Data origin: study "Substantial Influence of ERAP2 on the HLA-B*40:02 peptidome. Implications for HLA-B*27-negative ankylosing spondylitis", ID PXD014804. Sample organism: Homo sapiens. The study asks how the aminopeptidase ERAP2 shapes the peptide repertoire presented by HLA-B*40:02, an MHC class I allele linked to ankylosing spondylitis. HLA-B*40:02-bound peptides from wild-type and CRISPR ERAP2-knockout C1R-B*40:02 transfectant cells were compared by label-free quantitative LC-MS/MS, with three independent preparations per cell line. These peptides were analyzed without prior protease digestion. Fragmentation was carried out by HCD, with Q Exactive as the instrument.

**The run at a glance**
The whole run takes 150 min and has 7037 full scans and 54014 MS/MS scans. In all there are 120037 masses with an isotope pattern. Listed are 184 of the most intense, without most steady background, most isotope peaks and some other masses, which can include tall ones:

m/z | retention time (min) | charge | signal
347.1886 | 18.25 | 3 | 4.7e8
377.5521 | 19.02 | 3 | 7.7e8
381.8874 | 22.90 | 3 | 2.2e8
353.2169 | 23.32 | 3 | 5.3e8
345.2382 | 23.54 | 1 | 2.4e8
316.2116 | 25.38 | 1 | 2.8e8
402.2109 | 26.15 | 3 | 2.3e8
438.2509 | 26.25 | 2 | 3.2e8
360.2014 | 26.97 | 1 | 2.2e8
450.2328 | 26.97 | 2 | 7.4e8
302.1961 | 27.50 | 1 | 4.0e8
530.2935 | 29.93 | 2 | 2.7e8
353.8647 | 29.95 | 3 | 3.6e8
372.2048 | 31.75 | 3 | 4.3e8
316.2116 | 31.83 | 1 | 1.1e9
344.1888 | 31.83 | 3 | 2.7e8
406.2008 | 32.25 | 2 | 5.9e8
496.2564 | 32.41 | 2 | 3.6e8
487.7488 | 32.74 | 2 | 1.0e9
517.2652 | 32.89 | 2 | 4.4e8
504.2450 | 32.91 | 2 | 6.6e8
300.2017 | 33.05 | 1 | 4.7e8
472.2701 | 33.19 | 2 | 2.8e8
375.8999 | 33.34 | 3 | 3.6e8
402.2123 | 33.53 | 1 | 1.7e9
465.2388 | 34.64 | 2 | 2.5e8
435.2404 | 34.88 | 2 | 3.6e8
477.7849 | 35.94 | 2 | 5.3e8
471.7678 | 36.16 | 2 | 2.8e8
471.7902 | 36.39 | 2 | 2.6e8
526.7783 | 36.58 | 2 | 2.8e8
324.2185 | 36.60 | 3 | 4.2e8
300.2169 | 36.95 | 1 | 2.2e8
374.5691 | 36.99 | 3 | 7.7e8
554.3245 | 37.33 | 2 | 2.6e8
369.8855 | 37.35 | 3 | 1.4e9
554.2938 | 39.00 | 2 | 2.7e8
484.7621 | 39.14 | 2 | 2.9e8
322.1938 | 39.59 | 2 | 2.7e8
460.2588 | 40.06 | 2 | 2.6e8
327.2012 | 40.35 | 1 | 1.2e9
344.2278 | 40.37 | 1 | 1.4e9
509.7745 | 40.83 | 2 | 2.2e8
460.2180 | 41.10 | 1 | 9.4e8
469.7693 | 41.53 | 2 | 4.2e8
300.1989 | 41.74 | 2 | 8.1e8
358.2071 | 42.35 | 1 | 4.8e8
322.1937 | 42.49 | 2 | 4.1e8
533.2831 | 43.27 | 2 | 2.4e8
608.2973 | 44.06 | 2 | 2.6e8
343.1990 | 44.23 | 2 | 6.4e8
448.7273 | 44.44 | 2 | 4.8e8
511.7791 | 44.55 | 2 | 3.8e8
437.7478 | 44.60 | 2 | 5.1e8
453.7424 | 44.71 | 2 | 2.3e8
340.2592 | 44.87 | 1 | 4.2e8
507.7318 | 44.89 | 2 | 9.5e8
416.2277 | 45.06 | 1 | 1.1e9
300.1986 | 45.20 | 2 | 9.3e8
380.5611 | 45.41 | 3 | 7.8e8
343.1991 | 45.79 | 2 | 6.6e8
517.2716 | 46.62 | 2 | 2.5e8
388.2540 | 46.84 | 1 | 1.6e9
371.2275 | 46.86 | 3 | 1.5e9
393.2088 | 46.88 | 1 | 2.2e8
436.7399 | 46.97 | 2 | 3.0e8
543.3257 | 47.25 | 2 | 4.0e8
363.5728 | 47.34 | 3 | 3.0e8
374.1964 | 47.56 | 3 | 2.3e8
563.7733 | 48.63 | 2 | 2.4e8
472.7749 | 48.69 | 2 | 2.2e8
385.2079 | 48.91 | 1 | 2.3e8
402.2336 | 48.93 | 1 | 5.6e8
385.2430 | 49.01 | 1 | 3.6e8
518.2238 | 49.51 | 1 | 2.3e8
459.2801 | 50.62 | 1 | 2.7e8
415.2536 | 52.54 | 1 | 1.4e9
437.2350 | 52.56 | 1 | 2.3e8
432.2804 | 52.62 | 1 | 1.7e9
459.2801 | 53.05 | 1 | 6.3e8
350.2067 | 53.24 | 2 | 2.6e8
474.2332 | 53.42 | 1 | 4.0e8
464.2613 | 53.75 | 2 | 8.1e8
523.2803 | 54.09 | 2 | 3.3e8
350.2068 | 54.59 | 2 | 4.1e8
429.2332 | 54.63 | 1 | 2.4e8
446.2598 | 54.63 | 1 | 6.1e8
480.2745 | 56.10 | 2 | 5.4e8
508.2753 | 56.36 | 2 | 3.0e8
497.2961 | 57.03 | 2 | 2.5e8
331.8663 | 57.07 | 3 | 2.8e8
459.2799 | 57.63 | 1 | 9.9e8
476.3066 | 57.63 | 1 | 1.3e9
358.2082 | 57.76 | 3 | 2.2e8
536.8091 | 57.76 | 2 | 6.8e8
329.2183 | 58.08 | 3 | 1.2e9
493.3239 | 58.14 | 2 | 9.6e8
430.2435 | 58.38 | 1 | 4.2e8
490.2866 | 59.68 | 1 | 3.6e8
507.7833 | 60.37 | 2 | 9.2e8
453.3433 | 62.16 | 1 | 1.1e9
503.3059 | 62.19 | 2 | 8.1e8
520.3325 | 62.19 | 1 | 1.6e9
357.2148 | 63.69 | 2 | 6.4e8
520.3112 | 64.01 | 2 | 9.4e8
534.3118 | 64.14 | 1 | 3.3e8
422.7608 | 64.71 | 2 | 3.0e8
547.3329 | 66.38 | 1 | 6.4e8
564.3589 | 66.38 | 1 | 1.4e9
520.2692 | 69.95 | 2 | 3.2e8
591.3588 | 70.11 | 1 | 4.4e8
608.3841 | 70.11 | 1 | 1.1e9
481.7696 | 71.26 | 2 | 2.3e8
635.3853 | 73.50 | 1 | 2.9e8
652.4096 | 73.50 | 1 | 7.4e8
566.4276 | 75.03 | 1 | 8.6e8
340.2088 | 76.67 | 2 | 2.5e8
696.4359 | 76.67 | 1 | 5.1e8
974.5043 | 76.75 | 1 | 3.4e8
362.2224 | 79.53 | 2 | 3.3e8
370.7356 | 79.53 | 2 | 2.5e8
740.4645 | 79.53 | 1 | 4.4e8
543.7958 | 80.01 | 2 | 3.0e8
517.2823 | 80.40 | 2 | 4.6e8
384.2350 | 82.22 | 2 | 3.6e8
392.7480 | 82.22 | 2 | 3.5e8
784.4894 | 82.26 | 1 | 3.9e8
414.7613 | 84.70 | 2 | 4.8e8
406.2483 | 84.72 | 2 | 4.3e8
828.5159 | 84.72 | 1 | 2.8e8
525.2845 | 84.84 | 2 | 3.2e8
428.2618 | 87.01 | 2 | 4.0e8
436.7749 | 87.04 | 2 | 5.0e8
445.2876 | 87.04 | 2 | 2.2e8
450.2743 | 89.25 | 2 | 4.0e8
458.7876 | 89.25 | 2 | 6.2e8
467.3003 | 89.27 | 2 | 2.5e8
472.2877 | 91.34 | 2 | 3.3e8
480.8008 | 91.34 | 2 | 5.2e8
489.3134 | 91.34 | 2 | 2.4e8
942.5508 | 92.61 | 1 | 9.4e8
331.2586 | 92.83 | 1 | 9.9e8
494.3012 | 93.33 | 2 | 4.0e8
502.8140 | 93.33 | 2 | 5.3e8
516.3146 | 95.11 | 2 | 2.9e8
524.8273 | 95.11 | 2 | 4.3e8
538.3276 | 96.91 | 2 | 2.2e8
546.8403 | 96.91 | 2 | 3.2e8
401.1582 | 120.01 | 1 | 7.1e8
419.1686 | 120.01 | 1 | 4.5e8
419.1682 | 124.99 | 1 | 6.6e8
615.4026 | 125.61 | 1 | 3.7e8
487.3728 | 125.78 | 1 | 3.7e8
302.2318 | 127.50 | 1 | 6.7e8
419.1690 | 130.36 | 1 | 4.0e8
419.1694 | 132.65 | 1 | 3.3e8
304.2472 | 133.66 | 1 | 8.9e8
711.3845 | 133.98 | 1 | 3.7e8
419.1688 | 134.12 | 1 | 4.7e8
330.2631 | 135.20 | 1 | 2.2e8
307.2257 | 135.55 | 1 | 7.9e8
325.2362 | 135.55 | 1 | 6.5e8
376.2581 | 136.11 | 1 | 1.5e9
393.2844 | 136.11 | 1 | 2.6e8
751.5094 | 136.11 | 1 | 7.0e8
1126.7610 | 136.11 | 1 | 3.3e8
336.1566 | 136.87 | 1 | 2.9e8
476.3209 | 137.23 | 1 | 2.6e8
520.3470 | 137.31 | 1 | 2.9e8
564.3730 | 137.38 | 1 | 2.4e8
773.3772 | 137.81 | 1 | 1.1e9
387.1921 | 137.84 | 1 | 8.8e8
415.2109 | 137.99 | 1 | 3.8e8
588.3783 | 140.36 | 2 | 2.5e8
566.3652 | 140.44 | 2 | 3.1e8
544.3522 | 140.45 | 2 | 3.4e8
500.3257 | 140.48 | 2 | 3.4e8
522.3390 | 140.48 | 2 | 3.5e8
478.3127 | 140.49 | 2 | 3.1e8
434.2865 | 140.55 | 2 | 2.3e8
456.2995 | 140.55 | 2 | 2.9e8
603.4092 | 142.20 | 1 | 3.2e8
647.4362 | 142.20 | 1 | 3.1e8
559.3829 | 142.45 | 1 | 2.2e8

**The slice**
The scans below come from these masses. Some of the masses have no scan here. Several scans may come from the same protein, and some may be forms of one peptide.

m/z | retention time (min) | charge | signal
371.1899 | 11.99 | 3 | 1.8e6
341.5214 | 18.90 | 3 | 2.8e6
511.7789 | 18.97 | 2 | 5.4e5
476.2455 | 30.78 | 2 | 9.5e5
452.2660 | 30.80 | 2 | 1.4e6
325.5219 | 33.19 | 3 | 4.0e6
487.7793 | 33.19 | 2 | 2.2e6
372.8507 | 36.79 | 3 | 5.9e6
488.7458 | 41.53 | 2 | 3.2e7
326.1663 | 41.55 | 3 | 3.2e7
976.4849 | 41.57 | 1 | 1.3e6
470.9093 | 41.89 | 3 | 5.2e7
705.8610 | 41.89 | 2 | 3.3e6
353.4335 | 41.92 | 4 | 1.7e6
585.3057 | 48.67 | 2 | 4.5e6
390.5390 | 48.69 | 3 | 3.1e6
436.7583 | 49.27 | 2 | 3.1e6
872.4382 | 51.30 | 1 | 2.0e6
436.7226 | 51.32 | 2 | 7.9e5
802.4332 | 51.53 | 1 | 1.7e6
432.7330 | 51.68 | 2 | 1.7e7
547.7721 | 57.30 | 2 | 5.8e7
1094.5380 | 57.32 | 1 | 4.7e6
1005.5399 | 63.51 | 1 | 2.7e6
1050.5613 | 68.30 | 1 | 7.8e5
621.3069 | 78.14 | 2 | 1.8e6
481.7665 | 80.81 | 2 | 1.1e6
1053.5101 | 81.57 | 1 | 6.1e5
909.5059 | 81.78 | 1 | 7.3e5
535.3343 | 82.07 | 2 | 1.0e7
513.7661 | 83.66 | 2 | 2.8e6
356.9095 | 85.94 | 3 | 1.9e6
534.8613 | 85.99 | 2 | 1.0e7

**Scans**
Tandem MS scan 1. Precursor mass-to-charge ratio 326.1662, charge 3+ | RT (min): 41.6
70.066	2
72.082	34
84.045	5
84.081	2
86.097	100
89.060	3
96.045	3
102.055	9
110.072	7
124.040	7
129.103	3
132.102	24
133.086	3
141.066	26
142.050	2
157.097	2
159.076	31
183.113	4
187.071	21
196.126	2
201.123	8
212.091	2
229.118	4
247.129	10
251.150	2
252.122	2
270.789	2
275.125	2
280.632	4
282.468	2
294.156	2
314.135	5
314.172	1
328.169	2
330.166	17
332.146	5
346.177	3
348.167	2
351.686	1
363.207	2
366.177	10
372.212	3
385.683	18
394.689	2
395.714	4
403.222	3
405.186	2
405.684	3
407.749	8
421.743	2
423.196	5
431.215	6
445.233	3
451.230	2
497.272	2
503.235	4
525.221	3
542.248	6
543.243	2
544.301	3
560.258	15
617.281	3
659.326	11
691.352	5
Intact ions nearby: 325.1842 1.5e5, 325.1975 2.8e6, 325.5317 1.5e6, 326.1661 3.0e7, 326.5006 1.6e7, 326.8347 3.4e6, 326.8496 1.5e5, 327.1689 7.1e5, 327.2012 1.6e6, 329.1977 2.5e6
What each peak is:
immonium V: 72.082
immonium E-H2O: 84.045
immonium L/I: 86.097
immonium E: 102.055
immonium H: 110.072
internal-VG-CO: 129.103
y1: 132.102
internal-VG: 157.097
a2: 159.076
b2: 187.071
y2-H2O: 229.118
y2: 247.129
internal-HI: 251.150
internal-HH: 275.125
internal-VGH: 294.156
internal-GHH: 332.146
y6^2+: 346.177
internal-HID: 366.177
y7^2+: 395.714
b8^2+: 423.196
internal-VGHH: 431.215
internal-GHHI: 445.233
y8-H2O^2+: 451.230
y4: 497.272
internal-HHID: 503.235
b6: 617.281
y6: 691.352
Match: GEVGHHIDL, very strong

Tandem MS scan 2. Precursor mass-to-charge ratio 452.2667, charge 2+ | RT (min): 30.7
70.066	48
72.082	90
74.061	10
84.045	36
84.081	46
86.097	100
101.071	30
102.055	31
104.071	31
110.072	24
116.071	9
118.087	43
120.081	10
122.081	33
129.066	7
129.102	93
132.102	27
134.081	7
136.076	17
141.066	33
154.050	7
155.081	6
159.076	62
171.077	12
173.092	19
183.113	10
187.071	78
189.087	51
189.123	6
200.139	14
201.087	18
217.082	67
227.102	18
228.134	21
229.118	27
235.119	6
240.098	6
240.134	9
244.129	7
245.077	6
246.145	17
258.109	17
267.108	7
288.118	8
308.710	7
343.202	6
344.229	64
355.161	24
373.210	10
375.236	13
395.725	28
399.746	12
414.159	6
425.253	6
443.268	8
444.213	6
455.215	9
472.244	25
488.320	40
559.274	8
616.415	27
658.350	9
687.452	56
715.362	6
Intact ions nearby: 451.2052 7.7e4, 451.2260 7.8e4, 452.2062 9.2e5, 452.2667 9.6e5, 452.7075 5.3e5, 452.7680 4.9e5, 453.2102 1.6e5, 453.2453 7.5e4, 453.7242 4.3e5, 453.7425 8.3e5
What each peak is:
immonium E-H2O: 84.045
immonium K-NH3: 84.081
immonium L/I: 86.097
immonium E: 102.055
y1: 132.102
a2: 189.087
b2: 217.082
b3: 288.118
y5^2+: 308.710
b6^2+: 343.202
y6^2+: 344.229
y3: 375.236
y7-H2O^2+: 399.746
y4: 488.320
y5: 616.415
y6: 687.452
Match: SEAKIRSL, moderate; TDAKRSLL, very weak

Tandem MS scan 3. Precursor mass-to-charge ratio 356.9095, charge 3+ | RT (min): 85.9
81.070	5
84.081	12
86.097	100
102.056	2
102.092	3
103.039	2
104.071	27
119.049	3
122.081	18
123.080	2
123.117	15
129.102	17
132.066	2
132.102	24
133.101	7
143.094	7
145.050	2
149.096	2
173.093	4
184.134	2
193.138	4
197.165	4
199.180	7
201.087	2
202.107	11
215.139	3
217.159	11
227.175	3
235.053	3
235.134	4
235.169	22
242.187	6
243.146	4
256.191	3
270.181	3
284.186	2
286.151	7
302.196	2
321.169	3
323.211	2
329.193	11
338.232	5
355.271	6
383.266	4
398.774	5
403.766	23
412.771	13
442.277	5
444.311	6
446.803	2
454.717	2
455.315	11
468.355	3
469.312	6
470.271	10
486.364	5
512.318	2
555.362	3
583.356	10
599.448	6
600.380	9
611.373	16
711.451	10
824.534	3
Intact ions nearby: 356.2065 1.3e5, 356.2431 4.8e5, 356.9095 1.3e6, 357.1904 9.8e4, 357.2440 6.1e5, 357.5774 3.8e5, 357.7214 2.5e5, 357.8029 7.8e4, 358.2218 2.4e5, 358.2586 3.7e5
What each peak is:
immonium K-NH3: 84.081
immonium L/I: 86.097
immonium E: 102.056
y1: 132.102
internal-EA-CO: 173.093
internal-EA: 201.087
y2-H2O: 227.175
y4-NH3^2+: 235.169
internal-LK: 242.187
b2: 286.151
a3: 329.193
internal-ILK: 355.271
b7-H2O^2+: 403.766
b7^2+: 412.771
a4: 442.277
y4-H2O: 468.355
b8^2+: 469.312
b4: 470.271
y4: 486.364
a5: 555.362
b5: 583.356
y5: 599.448
b6: 711.451
b7: 824.534
Match: REAILKLIL, very strong

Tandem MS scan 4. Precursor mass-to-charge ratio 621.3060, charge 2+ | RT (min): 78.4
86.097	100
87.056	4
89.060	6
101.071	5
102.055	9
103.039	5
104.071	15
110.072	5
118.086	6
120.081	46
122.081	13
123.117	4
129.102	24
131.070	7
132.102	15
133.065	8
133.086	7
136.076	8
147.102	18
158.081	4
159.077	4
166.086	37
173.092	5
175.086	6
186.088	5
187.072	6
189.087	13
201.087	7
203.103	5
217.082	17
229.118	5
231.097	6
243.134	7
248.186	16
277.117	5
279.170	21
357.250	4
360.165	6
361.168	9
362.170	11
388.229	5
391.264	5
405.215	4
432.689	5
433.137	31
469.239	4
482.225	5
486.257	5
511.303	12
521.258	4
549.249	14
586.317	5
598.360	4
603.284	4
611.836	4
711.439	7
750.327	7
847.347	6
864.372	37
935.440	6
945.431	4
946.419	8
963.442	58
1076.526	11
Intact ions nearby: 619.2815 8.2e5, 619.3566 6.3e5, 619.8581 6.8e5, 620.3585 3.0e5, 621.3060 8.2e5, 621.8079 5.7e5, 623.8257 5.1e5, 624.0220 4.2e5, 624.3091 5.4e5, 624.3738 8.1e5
What each peak is:
immonium L/I: 86.097
immonium N: 87.056
immonium E: 102.055
immonium F: 120.081
y1: 166.086
internal-SE-CO: 189.087
internal-SE: 217.082
internal-EF: 277.117
y2: 279.170
b3: 405.215
b7^2+: 432.689
b8^2+: 482.225
b6: 750.327
b7-NH3: 847.347
b7: 864.372
a8: 935.440
b8-H2O: 945.431
b8-NH3: 946.419
b8: 963.442
b9: 1076.526
Match: KEFSEENVLF, very strong

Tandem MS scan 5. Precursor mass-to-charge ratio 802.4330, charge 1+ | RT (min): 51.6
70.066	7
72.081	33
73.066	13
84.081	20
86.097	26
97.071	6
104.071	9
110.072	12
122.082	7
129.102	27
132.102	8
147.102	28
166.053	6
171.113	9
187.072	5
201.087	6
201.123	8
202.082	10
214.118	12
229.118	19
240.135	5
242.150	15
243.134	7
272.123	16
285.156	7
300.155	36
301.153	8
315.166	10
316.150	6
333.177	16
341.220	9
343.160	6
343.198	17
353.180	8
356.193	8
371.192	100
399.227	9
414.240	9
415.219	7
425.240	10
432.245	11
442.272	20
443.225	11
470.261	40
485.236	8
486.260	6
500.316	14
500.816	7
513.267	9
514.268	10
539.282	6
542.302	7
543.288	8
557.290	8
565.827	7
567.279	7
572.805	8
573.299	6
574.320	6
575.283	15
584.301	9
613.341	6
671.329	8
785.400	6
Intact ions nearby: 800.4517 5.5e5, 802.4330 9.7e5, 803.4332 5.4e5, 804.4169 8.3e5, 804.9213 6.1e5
What each peak is:
immonium V: 72.081
immonium L/I: 86.097
y1: 132.102
internal-AV: 171.113
internal-EA: 201.087
a2: 201.123
internal-NS: 202.082
internal-VN: 214.118
b2: 229.118
internal-AAV: 242.150
internal-EAA: 272.123
internal-AVN: 285.156
b3: 300.155
internal-VNS: 301.153
y3-H2O: 315.166
y3: 333.177
a4: 343.198
b4-H2O: 353.180
internal-AAVN: 356.193
b4: 371.192
y4-NH3: 415.219
y4: 432.245
b5: 470.261
y5-NH3: 486.260
y6-NH3: 557.290
b6-NH3: 567.279
y6: 574.320
b6: 584.301
b7: 671.329
p-NH3: 785.400
Match: VEAAVNSL, very strong

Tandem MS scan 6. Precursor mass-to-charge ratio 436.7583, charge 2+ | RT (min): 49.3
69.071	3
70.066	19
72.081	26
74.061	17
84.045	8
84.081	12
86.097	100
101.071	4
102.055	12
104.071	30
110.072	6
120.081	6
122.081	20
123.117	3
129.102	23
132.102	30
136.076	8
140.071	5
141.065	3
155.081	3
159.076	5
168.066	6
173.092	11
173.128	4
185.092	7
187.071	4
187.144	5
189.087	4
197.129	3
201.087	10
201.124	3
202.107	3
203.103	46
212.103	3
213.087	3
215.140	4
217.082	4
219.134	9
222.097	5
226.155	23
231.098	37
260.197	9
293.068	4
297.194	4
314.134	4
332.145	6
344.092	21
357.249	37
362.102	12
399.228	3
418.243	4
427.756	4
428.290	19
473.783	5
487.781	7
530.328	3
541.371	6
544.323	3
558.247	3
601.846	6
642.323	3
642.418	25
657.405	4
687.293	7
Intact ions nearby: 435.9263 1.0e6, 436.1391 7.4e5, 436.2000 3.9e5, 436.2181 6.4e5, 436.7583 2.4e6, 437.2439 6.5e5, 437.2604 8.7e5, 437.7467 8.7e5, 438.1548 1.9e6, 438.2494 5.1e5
What each peak is:
immonium P: 70.066
a1: 74.061
immonium E-H2O: 84.045
immonium K-NH3: 84.081
immonium L/I: 86.097
immonium E: 102.055
y1: 132.102
internal-TI-CO: 187.144
internal-TI-H2O: 197.129
a2: 203.103
b2-H2O: 213.087
internal-TI: 215.140
internal-PK: 226.155
b2: 231.098
y2: 260.197
internal-APK: 297.194
b3-H2O: 314.134
b3: 332.145
y3: 357.249
p-H2O^2+: 427.756
y4: 428.290
y5: 541.371
y6: 642.418
Match: TETIAPKI, very strong

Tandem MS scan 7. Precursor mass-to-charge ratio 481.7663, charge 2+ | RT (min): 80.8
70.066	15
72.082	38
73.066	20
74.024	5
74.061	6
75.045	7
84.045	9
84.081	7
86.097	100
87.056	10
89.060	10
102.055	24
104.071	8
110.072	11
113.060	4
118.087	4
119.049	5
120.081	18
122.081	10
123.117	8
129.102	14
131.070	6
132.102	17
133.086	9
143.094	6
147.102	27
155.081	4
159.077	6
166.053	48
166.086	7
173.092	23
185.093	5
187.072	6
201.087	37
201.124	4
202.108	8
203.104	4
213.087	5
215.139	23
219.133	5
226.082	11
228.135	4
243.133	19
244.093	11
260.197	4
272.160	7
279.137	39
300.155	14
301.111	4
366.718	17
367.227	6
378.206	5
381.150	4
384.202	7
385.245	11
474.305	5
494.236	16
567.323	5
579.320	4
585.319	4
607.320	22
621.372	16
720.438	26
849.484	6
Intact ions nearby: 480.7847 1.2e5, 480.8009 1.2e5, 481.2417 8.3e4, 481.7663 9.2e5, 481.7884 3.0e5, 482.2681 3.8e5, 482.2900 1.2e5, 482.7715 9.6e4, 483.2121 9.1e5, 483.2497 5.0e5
What each peak is:
immonium V: 72.082
immonium T: 74.061
immonium E-H2O: 84.045
immonium L/I: 86.097
immonium E: 102.055
y1: 166.053
a2: 173.092
b2: 201.087
y2-CH4SO: 215.139
a3: 272.160
y2: 279.137
b3: 300.155
y3: 378.206
y4-CH4SO: 385.245
b6: 585.319
Match: AEVLTAVLM(ox), very strong

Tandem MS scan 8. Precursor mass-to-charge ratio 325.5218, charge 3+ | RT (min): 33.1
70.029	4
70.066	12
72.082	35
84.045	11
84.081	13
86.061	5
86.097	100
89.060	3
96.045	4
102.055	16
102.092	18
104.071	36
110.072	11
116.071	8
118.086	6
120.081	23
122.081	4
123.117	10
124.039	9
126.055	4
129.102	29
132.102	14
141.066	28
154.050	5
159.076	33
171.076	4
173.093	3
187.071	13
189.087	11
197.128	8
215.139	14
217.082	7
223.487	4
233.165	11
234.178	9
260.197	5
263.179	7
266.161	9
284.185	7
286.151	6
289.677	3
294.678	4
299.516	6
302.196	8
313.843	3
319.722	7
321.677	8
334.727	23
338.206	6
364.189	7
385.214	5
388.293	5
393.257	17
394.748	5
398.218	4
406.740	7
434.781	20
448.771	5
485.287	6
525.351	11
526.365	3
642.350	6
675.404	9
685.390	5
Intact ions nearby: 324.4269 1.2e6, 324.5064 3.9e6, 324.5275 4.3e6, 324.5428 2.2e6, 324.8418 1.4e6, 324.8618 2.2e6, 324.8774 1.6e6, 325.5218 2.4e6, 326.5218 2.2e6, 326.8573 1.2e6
What each peak is:
immonium E-H2O: 84.045
immonium K-NH3: 84.081
immonium L/I: 86.097
immonium E: 102.055
y1: 132.102
a2: 159.076
b2: 187.071
y2: 260.197
y6^2+: 338.206
y7^2+: 394.748
y6: 675.404
Match: GEISEKAKL, strong

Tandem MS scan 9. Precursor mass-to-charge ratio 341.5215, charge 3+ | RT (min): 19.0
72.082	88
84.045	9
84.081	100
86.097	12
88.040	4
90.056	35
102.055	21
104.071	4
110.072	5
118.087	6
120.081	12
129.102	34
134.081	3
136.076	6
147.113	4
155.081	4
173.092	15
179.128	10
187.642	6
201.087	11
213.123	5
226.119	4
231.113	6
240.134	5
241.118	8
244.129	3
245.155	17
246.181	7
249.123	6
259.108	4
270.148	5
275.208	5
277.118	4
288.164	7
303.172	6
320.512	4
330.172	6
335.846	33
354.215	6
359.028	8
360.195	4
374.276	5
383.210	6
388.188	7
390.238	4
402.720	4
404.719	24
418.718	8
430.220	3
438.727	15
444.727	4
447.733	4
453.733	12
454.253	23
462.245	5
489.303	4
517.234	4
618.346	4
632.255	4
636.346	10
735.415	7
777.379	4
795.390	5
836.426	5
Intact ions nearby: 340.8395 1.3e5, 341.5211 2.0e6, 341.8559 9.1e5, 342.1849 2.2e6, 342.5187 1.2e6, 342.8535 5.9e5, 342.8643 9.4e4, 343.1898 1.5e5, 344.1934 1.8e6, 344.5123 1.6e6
What each peak is:
immonium V: 72.082
immonium E-H2O: 84.045
immonium K-NH3: 84.081
immonium D: 88.040
immonium E: 102.055
y1: 118.087
immonium F: 120.081
y3-NH3^2+: 179.128
y3^2+: 187.642
b2-H2O: 240.134
b2-NH3: 241.118
y4^2+: 245.155
y2: 246.181
p-NH3^3+: 335.846
y3: 374.276
y6^2+: 383.210
b3-NH3: 388.188
y7-H2O^2+: 438.727
b7-NH3^2+: 444.727
y7^2+: 447.733
y4: 489.303
b4-NH3: 517.234
y5: 618.346
b5-NH3: 632.255
b6: 777.379
Match: KEFEDKKV, very strong

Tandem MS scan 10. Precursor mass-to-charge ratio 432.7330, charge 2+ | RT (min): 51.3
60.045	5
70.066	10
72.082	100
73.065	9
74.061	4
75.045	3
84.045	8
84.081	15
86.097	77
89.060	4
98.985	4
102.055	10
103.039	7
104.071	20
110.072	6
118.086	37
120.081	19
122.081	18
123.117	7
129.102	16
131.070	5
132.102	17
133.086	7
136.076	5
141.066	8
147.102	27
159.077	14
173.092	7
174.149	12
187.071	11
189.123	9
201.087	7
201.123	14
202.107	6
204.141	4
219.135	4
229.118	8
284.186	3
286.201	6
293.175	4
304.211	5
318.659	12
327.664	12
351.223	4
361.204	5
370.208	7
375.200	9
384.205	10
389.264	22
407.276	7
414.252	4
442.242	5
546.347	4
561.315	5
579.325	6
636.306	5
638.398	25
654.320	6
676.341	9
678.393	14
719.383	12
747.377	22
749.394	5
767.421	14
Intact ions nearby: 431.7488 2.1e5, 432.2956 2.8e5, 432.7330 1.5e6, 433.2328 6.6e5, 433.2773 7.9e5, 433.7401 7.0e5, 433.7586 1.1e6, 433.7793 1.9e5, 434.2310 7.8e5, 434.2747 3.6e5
What each peak is:
immonium V: 72.082
immonium E-H2O: 84.045
immonium E: 102.055
y1: 118.086
immonium Y: 136.076
a2: 159.077
b2: 187.071
y2: 189.123
b4: 442.242
y5: 579.325
b6: 676.341
y6: 678.393
a7: 719.383
b7: 747.377
Match: GEVRYAAV, weak; GEVRFSAV, very weak

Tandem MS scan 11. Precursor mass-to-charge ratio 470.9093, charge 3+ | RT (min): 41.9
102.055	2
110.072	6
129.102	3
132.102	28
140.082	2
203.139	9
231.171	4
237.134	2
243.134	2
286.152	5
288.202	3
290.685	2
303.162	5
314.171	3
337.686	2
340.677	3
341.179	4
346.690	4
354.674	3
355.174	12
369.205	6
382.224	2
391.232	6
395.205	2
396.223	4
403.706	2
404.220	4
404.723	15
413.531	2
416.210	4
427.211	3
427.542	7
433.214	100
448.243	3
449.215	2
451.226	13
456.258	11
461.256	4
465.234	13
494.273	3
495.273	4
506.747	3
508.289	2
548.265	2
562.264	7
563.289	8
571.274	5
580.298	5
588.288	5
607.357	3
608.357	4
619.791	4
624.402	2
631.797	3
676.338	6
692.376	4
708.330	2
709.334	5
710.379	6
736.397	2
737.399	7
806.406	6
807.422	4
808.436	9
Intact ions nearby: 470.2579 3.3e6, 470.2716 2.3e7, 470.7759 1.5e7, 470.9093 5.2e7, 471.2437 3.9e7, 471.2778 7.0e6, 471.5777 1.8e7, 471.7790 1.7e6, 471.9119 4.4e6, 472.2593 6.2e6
What each peak is:
immonium E: 102.055
y1: 132.102
b2: 286.152
y2: 288.202
b4^2+: 303.162
y6^2+: 403.706
b6^2+: 416.210
b3: 449.215
p-NH3^3+: 465.234
b8^2+: 562.264
y8^2+: 563.289
b4-NH3: 588.288
b9-NH3^2+: 631.797
y6: 806.406
Match: REYRPEYERL, very strong
Likely interfering peptide: KEHVIEAL/2 at m/z 469.77, with y2 203.139, b3 395.205, b4 494.273, b5 607.357, b6 736.397

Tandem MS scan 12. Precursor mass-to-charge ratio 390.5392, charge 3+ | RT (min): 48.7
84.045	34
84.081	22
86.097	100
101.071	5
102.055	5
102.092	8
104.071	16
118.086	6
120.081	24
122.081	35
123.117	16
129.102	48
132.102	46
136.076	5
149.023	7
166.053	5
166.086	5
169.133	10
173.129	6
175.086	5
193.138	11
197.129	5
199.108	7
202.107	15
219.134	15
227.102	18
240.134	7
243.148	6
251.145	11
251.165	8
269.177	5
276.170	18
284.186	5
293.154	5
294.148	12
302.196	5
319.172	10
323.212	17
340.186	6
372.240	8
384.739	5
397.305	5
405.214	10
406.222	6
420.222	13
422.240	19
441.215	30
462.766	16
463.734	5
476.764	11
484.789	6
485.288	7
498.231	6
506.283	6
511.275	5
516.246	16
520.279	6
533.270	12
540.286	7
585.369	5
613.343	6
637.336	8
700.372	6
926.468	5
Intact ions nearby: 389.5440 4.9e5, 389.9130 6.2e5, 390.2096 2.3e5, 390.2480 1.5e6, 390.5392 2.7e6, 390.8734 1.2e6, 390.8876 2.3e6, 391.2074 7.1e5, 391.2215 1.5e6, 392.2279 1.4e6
What each peak is:
immonium E-H2O: 84.045
immonium K-NH3: 84.081
immonium Q: 101.071
immonium E: 102.055
immonium F: 120.081
y1: 166.053
b2-H2O: 240.134
y2: 294.148
y5^2+: 319.172
b3: 405.214
y3: 441.215
b4-NH3: 516.246
b4: 533.270
y4: 540.286
y5: 637.336
Match: KEFQPVFKM(ox), very strong

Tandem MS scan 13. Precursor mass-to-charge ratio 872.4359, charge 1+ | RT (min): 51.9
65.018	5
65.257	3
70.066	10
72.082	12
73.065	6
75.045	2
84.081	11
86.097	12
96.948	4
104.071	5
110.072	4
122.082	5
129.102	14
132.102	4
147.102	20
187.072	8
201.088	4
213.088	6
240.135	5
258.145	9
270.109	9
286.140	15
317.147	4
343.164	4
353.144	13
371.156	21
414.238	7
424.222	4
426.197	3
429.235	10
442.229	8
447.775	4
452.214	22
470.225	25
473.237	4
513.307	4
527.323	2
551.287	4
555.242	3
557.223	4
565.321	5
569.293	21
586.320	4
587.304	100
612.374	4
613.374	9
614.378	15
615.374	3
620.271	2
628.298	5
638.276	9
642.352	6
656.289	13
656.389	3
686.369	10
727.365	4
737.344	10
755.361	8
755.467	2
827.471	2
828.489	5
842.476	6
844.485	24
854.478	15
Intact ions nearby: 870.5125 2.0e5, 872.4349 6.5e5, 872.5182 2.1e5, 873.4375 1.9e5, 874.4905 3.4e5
What each peak is:
immonium P: 70.066
immonium V: 72.082
b2: 187.072
a3: 258.145
internal-PDG: 270.109
b3: 286.140
internal-PDGT: 371.156
internal-PDGTV: 470.225
b6: 555.242
y6-H2O: 569.293
y6: 587.304
a7: 628.298
b7-H2O: 638.276
b7: 656.289
y7: 686.369
a8: 727.365
b8-H2O: 737.344
b8: 755.361
Match: GEVPDGTVV, very strong

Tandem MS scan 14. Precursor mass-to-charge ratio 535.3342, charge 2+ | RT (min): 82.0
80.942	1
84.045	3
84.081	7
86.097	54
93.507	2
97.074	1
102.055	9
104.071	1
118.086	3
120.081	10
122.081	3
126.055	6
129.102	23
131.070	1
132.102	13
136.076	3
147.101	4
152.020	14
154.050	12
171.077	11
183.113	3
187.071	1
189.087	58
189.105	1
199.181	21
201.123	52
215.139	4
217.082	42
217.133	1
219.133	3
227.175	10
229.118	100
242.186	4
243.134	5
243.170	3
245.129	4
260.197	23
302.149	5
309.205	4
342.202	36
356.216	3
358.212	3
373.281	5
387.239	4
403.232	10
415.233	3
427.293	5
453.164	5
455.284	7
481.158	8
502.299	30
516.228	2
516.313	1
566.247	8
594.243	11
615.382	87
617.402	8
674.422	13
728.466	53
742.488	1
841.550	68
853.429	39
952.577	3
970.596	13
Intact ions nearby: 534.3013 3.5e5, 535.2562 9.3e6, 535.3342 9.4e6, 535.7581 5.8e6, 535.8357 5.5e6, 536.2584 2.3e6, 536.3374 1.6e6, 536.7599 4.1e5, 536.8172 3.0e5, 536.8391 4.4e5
What each peak is:
immonium E-H2O: 84.045
immonium L/I: 86.097
immonium E: 102.055
y1: 118.086
internal-LI-CO: 199.181
a2: 201.123
internal-EL-CO: 215.139
internal-LI: 227.175
b2: 229.118
internal-EL: 243.134
b3: 342.202
internal-ELI: 356.216
y3: 403.232
a4: 427.293
b4: 455.284
y4: 502.299
y5: 615.382
y6: 728.466
y7: 841.550
b8: 952.577
y8: 970.596
Match: VELIIVREV, very strong

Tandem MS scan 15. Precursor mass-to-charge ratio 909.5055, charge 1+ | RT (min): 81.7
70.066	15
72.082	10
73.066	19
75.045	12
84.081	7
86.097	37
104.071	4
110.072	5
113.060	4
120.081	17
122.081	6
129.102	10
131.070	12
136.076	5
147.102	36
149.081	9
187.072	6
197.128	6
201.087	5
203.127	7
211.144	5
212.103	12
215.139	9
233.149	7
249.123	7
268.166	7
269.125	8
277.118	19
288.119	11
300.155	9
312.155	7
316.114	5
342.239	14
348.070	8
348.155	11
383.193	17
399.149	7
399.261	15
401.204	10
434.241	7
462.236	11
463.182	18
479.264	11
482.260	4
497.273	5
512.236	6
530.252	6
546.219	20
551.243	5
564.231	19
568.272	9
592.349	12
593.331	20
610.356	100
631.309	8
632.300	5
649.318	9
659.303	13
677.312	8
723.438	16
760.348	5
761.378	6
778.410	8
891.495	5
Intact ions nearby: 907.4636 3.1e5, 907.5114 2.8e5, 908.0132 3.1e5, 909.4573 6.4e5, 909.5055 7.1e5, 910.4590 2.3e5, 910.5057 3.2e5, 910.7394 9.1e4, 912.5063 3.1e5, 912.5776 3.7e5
What each peak is:
immonium P: 70.066
immonium L/I: 86.097
b2: 187.072
internal-GPL: 268.166
internal-PNG: 269.125
b3: 300.155
y3: 342.239
y4: 399.261
internal-PNGPL: 479.264
b6-NH3: 551.243
b6: 568.272
y6-NH3: 593.331
y6: 610.356
y7: 723.438
b8-NH3: 761.378
b8: 778.410
p-H2O: 891.495
Match: GELPNGPLL, very strong

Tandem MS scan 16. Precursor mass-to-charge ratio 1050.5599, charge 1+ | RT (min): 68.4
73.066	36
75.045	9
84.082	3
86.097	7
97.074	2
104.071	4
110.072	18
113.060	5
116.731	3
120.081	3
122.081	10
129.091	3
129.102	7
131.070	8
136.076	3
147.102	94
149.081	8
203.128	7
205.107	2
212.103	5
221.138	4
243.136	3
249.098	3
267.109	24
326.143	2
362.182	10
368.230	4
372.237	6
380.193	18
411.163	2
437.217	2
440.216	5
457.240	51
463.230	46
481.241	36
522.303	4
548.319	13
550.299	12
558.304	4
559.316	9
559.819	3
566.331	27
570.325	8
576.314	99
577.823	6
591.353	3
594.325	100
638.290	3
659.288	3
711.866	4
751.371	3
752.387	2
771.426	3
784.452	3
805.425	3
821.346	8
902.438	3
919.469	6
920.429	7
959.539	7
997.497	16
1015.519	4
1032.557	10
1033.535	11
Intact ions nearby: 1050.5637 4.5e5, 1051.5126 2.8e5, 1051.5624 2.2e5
What each peak is:
immonium L/I: 86.097
immonium H: 110.072
internal-PN: 212.103
internal-EL: 243.136
b2: 267.109
internal-PNN: 326.143
b3: 380.193
y4-NH3: 440.216
y4: 457.240
b4-H2O: 463.230
b4: 481.241
a5: 566.331
y5: 570.325
b5-H2O: 576.314
b5: 594.325
y7: 784.452
b7: 805.425
b8-NH3: 902.438
b8: 919.469
p-H2O: 1032.557
p-NH3: 1033.535
Match: HELTIPNNL, very strong

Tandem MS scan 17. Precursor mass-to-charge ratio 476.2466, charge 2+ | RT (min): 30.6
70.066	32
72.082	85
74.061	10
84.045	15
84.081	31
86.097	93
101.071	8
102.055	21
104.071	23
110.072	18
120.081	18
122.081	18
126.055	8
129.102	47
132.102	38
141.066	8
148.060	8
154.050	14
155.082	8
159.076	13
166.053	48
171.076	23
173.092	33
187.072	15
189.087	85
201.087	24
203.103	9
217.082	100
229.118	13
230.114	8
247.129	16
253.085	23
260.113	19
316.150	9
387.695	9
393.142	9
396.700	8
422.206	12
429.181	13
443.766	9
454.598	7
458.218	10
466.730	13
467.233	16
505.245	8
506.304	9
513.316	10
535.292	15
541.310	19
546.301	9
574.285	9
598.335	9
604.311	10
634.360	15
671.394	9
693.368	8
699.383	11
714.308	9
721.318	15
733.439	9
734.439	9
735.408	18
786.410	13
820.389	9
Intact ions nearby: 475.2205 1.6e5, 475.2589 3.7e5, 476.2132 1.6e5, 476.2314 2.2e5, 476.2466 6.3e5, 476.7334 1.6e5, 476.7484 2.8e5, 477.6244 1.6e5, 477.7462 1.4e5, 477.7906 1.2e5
What each peak is:
immonium V: 72.082
immonium T: 74.061
immonium E-H2O: 84.045
immonium K-NH3: 84.081
immonium L/I: 86.097
immonium Q: 101.071
immonium E: 102.055
y1: 132.102
a2: 189.087
b2: 217.082
internal-TQKM(ox): 505.245
y4: 506.304
b5: 574.285
y5: 634.360
b6: 721.318
y6: 735.408
b7: 820.389
Match: SETQKM(ox)VL, very strong
Likely interfering peptide: RDLGVGTSM(ox)/2 at m/z 476.23, with y1 166.053, y2 253.085, b5 541.310, b6 598.335, b7 699.383, b8 786.410

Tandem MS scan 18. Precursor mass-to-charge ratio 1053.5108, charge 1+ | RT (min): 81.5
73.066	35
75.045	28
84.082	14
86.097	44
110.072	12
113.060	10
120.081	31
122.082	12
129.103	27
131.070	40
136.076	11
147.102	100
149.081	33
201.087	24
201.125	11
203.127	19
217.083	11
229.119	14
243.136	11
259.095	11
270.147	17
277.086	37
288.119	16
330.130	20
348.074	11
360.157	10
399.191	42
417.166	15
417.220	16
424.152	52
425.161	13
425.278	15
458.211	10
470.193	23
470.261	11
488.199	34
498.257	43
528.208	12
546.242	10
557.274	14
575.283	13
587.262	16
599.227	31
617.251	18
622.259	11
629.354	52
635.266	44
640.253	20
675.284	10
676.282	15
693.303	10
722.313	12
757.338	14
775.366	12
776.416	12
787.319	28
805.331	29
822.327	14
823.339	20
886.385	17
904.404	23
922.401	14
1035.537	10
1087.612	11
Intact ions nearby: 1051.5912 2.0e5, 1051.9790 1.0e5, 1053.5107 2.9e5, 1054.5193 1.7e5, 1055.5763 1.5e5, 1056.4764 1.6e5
What each peak is:
immonium L/I: 86.097
immonium F: 120.081
b2: 201.087
internal-ESA: 288.119
b3: 330.130
b4: 417.166
b5-H2O: 470.193
b5: 488.199
b6-H2O: 617.251
b6: 635.266
b7: 722.313
b8-H2O: 805.331
b8: 823.339
b9-H2O: 904.404
b9: 922.401
Match: AEESAFSTVL, very strong

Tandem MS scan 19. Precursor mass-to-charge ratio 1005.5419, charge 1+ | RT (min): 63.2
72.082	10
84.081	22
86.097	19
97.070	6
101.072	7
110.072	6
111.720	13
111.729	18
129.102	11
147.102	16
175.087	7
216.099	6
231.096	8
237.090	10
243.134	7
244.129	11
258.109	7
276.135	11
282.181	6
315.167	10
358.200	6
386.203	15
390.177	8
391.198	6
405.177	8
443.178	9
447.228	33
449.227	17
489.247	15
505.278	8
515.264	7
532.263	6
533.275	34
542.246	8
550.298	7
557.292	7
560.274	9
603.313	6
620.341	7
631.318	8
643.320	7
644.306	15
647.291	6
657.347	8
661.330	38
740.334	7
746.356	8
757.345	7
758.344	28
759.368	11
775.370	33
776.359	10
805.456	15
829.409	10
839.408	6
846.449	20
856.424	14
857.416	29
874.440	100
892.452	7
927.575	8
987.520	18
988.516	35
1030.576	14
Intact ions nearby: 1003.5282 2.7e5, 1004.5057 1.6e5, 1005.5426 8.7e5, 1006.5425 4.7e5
What each peak is:
immonium V: 72.082
immonium K-NH3: 84.081
immonium L/I: 86.097
immonium Q: 101.072
b2: 244.129
internal-DAA: 258.109
internal-FQ: 276.135
b3: 315.167
b4: 386.203
internal-FQN: 390.177
internal-DAAF: 405.177
internal-FQNV: 489.247
a5: 505.278
b5-H2O: 515.264
b5: 533.275
y5-NH3: 603.313
y5: 620.341
b6-H2O: 643.320
b6-NH3: 644.306
b6: 661.330
b7-NH3: 758.344
b7: 775.370
a8: 846.449
b8-H2O: 856.424
b8-NH3: 857.416
b8: 874.440
p-H2O: 987.520
p-NH3: 988.516
Match: KDAAFQNVL, very strong

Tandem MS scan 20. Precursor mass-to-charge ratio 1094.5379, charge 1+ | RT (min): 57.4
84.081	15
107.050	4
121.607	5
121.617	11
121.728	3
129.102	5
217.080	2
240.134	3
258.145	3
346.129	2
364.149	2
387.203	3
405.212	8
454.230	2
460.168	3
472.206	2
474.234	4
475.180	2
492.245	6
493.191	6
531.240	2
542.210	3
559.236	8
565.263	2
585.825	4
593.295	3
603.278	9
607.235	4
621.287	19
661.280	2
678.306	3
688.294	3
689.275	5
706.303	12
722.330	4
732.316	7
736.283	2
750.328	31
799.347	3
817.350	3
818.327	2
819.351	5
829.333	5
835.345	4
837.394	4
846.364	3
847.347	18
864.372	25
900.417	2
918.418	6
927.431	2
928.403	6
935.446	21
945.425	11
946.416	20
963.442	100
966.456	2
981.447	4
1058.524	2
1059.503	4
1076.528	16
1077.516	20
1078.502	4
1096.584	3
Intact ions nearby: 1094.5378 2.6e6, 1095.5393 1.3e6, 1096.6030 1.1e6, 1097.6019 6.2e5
Compared with scan 4, the neutral mass is about 147.07 Da lighter. Recurring here: that scan's b3, b6, b7 and b8.
What each peak is:
immonium K-NH3: 84.081
internal-SE: 217.080
b2: 258.145
internal-EFS: 364.149
b3: 405.212
internal-SEEN: 460.168
internal-EENV: 472.206
b4-H2O: 474.234
b4: 492.245
internal-EFSE: 493.191
a5: 593.295
b5-H2O: 603.278
b5: 621.287
a6: 722.330
b6-H2O: 732.316
b6: 750.328
y7: 837.394
b7-H2O: 846.364
b7-NH3: 847.347
b7: 864.372
a8: 935.446
b8-H2O: 945.425
b8-NH3: 946.416
b8: 963.442
p-H2O: 1076.528
p-NH3: 1077.516
Match: KEFSEENVL, very strong

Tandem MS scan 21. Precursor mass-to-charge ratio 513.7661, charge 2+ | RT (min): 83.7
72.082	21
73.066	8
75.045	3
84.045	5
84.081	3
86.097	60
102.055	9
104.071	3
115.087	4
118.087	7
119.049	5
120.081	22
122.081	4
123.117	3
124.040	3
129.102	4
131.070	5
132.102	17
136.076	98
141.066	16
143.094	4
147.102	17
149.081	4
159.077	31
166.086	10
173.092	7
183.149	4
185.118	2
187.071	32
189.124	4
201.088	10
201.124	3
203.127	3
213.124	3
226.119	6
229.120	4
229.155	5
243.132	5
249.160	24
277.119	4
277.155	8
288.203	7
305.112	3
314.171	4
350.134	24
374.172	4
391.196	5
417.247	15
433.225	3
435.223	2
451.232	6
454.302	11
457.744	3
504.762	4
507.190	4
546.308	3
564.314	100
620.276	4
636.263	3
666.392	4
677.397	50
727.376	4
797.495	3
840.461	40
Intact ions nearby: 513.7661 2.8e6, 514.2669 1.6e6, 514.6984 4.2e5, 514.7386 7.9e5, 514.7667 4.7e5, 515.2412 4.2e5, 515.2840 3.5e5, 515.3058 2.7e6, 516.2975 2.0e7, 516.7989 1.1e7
What each peak is:
immonium E-H2O: 84.045
immonium L/I: 86.097
immonium E: 102.055
immonium F: 120.081
y1: 132.102
immonium Y: 136.076
a2: 159.077
b2: 187.071
internal-YL-CO: 249.160
internal-FE: 277.119
internal-YL: 277.155
y2: 288.203
b3: 350.134
y3: 417.247
p-H2O^2+: 504.762
y4-H2O: 546.308
y4: 564.314
y5: 677.397
y6: 840.461
Match: GEYLFERL, very strong

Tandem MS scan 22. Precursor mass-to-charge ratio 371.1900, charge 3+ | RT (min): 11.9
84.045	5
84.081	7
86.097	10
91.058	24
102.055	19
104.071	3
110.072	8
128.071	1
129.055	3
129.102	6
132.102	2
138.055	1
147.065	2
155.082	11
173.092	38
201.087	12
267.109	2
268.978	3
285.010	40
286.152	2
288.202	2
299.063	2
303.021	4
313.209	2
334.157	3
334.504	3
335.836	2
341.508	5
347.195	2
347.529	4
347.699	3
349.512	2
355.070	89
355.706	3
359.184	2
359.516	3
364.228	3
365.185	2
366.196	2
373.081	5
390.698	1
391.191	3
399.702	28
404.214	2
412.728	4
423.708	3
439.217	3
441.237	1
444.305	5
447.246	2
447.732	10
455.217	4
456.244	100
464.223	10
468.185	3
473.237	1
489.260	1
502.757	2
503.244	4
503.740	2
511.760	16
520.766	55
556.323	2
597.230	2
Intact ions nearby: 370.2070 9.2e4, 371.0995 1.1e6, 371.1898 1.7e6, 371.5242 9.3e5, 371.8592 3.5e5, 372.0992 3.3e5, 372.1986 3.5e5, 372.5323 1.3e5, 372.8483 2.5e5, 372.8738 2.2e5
What each peak is:
immonium E-H2O: 84.045
immonium L/I: 86.097
immonium E: 102.055
immonium H: 110.072
y1: 132.102
a2: 173.092
b2: 201.087
internal-HE: 267.109
internal-ER: 286.152
y2: 288.202
internal-RR: 313.209
y5-NH3^2+: 347.195
y5^2+: 355.706
p-H2O^3+: 365.185
y6-NH3^2+: 404.214
y6^2+: 412.728
y3: 444.305
y7-NH3^2+: 447.732
y7^2+: 456.244
internal-ESNH: 468.185
y8-H2O^2+: 511.760
y8^2+: 520.766
y4-NH3: 556.323
Match: AESNHERRL, very strong

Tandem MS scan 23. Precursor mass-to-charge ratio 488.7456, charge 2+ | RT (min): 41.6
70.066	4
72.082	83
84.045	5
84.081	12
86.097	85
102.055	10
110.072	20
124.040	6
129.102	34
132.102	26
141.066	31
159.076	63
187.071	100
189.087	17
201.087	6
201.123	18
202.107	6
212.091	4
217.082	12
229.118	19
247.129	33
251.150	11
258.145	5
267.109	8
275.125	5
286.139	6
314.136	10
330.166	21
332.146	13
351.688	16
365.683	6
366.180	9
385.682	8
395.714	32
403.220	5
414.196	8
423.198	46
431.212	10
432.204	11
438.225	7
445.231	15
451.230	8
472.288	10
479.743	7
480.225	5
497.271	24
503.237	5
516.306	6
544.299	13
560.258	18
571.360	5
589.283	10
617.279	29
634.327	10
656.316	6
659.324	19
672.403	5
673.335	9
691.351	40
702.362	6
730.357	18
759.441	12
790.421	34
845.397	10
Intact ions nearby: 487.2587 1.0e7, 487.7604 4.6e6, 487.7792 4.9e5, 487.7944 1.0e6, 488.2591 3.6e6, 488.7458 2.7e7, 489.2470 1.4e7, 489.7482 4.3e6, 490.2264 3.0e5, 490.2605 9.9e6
Same neutral mass as scan 1, in a different charge state and at about the same time. Shared peaks include that scan's b2, b6, b8^2+, y1, y2, y4, y6 and y7^2+.
What each peak is:
immonium V: 72.082
immonium E-H2O: 84.045
immonium L/I: 86.097
immonium E: 102.055
immonium H: 110.072
y1: 132.102
a2: 159.076
b2: 187.071
y2-H2O: 229.118
y2: 247.129
internal-HI: 251.150
a3: 258.145
internal-HH: 275.125
b3: 286.139
internal-GHH: 332.146
b7^2+: 365.683
y7^2+: 395.714
b8-H2O^2+: 414.196
b8^2+: 423.198
internal-VGHH: 431.212
internal-GHHI: 445.231
y8-H2O^2+: 451.230
p-H2O^2+: 479.743
b5: 480.225
y4: 497.271
internal-HHID: 503.237
a6: 589.283
b6: 617.279
y5: 634.327
y6-H2O: 673.335
y6: 691.351
b7: 730.357
y7: 790.421
b8: 845.397
Match: GEVGHHIDL, very strong

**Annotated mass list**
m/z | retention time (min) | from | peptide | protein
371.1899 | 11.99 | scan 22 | AESNHERRL | DMXL1
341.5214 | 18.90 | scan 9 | KEFEDKKV | SUDS3
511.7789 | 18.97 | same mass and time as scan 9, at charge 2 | KEFEDKKV | SUDS3
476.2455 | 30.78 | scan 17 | SETQKM(ox)VL | ERBIN
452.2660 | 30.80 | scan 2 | SEAKIRSL (uncertain) | TBC1D32, if the peptide is right
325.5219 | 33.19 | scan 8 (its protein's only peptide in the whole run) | GEISEKAKL | MDM2 (rests on one peptide)
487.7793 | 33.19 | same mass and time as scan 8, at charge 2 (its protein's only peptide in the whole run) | GEISEKAKL | MDM2 (rests on one peptide)
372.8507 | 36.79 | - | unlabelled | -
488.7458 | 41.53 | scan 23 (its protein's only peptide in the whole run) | GEVGHHIDL | CAND1 (rests on one peptide)
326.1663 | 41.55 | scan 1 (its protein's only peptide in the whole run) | GEVGHHIDL | CAND1 (rests on one peptide)
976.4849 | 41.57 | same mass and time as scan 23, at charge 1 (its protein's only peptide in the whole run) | GEVGHHIDL | CAND1 (rests on one peptide)
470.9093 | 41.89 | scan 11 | REYRPEYERL | GPN1
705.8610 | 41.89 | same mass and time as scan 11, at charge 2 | REYRPEYERL | GPN1
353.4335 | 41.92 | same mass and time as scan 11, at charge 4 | REYRPEYERL | GPN1
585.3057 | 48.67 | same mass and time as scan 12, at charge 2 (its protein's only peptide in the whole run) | KEFQPVFKM(ox) | HEATR3 (rests on one peptide)
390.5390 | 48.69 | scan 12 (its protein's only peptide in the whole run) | KEFQPVFKM(ox) | HEATR3 (rests on one peptide)
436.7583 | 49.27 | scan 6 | TETIAPKI | EP400
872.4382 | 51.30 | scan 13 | GEVPDGTVV | RUNX2
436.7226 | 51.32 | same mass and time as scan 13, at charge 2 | GEVPDGTVV | RUNX2
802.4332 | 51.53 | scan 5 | VEAAVNSL | FTL
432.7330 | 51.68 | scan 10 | GEVRYAAV (only a guess) | -
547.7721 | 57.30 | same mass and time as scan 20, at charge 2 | KEFSEENVL | RGS10
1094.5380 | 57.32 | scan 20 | KEFSEENVL | RGS10
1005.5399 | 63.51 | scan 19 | KDAAFQNVL | ATAD1
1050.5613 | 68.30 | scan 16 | HELTIPNNL | PCBP1
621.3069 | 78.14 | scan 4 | KEFSEENVLF | RGS10
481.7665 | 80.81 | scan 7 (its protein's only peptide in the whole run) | AEVLTAVLM(ox) | NIBAN3 (rests on one peptide)
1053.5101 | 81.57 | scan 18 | AEESAFSTVL | DMXL1
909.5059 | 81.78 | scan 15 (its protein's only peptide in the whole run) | GELPNGPLL | TULP4 (rests on one peptide)
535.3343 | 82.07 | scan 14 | VELIIVREV | ERBIN
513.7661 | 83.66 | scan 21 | GEYLFERL | FTL
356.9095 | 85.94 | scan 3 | REAILKLIL | ATAD1
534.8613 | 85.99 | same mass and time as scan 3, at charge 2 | REAILKLIL | ATAD1

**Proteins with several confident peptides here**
- Scans 3 and 19: 2 peptides of Outer mitochondrial transmembrane helix translocase (ATAD1, Q8NBU5). These scans cover residues 265-273 and 347-355 of its 361 residues.
- Scans 4 and 20: 2 peptides of Regulator of G-protein signaling 10 (RGS10, O43665). These scans cover residues 61-70 of its 181 residues.
- Scans 5 and 21: 2 peptides of Ferritin light chain (FTL, P02792). These scans cover residues 13-20 and 163-170 of its 175 residues.
- Scans 14 and 17: 2 peptides of Erbin (ERBIN, Q96RT1). These scans cover residues 415-422 and 1402-1410 of its 1412 residues.
- Scans 18 and 22: 2 peptides of DmX-like protein 1 (DMXL1, Q9Y485). These scans cover residues 616-625 and 1363-1371 of its 3027 residues.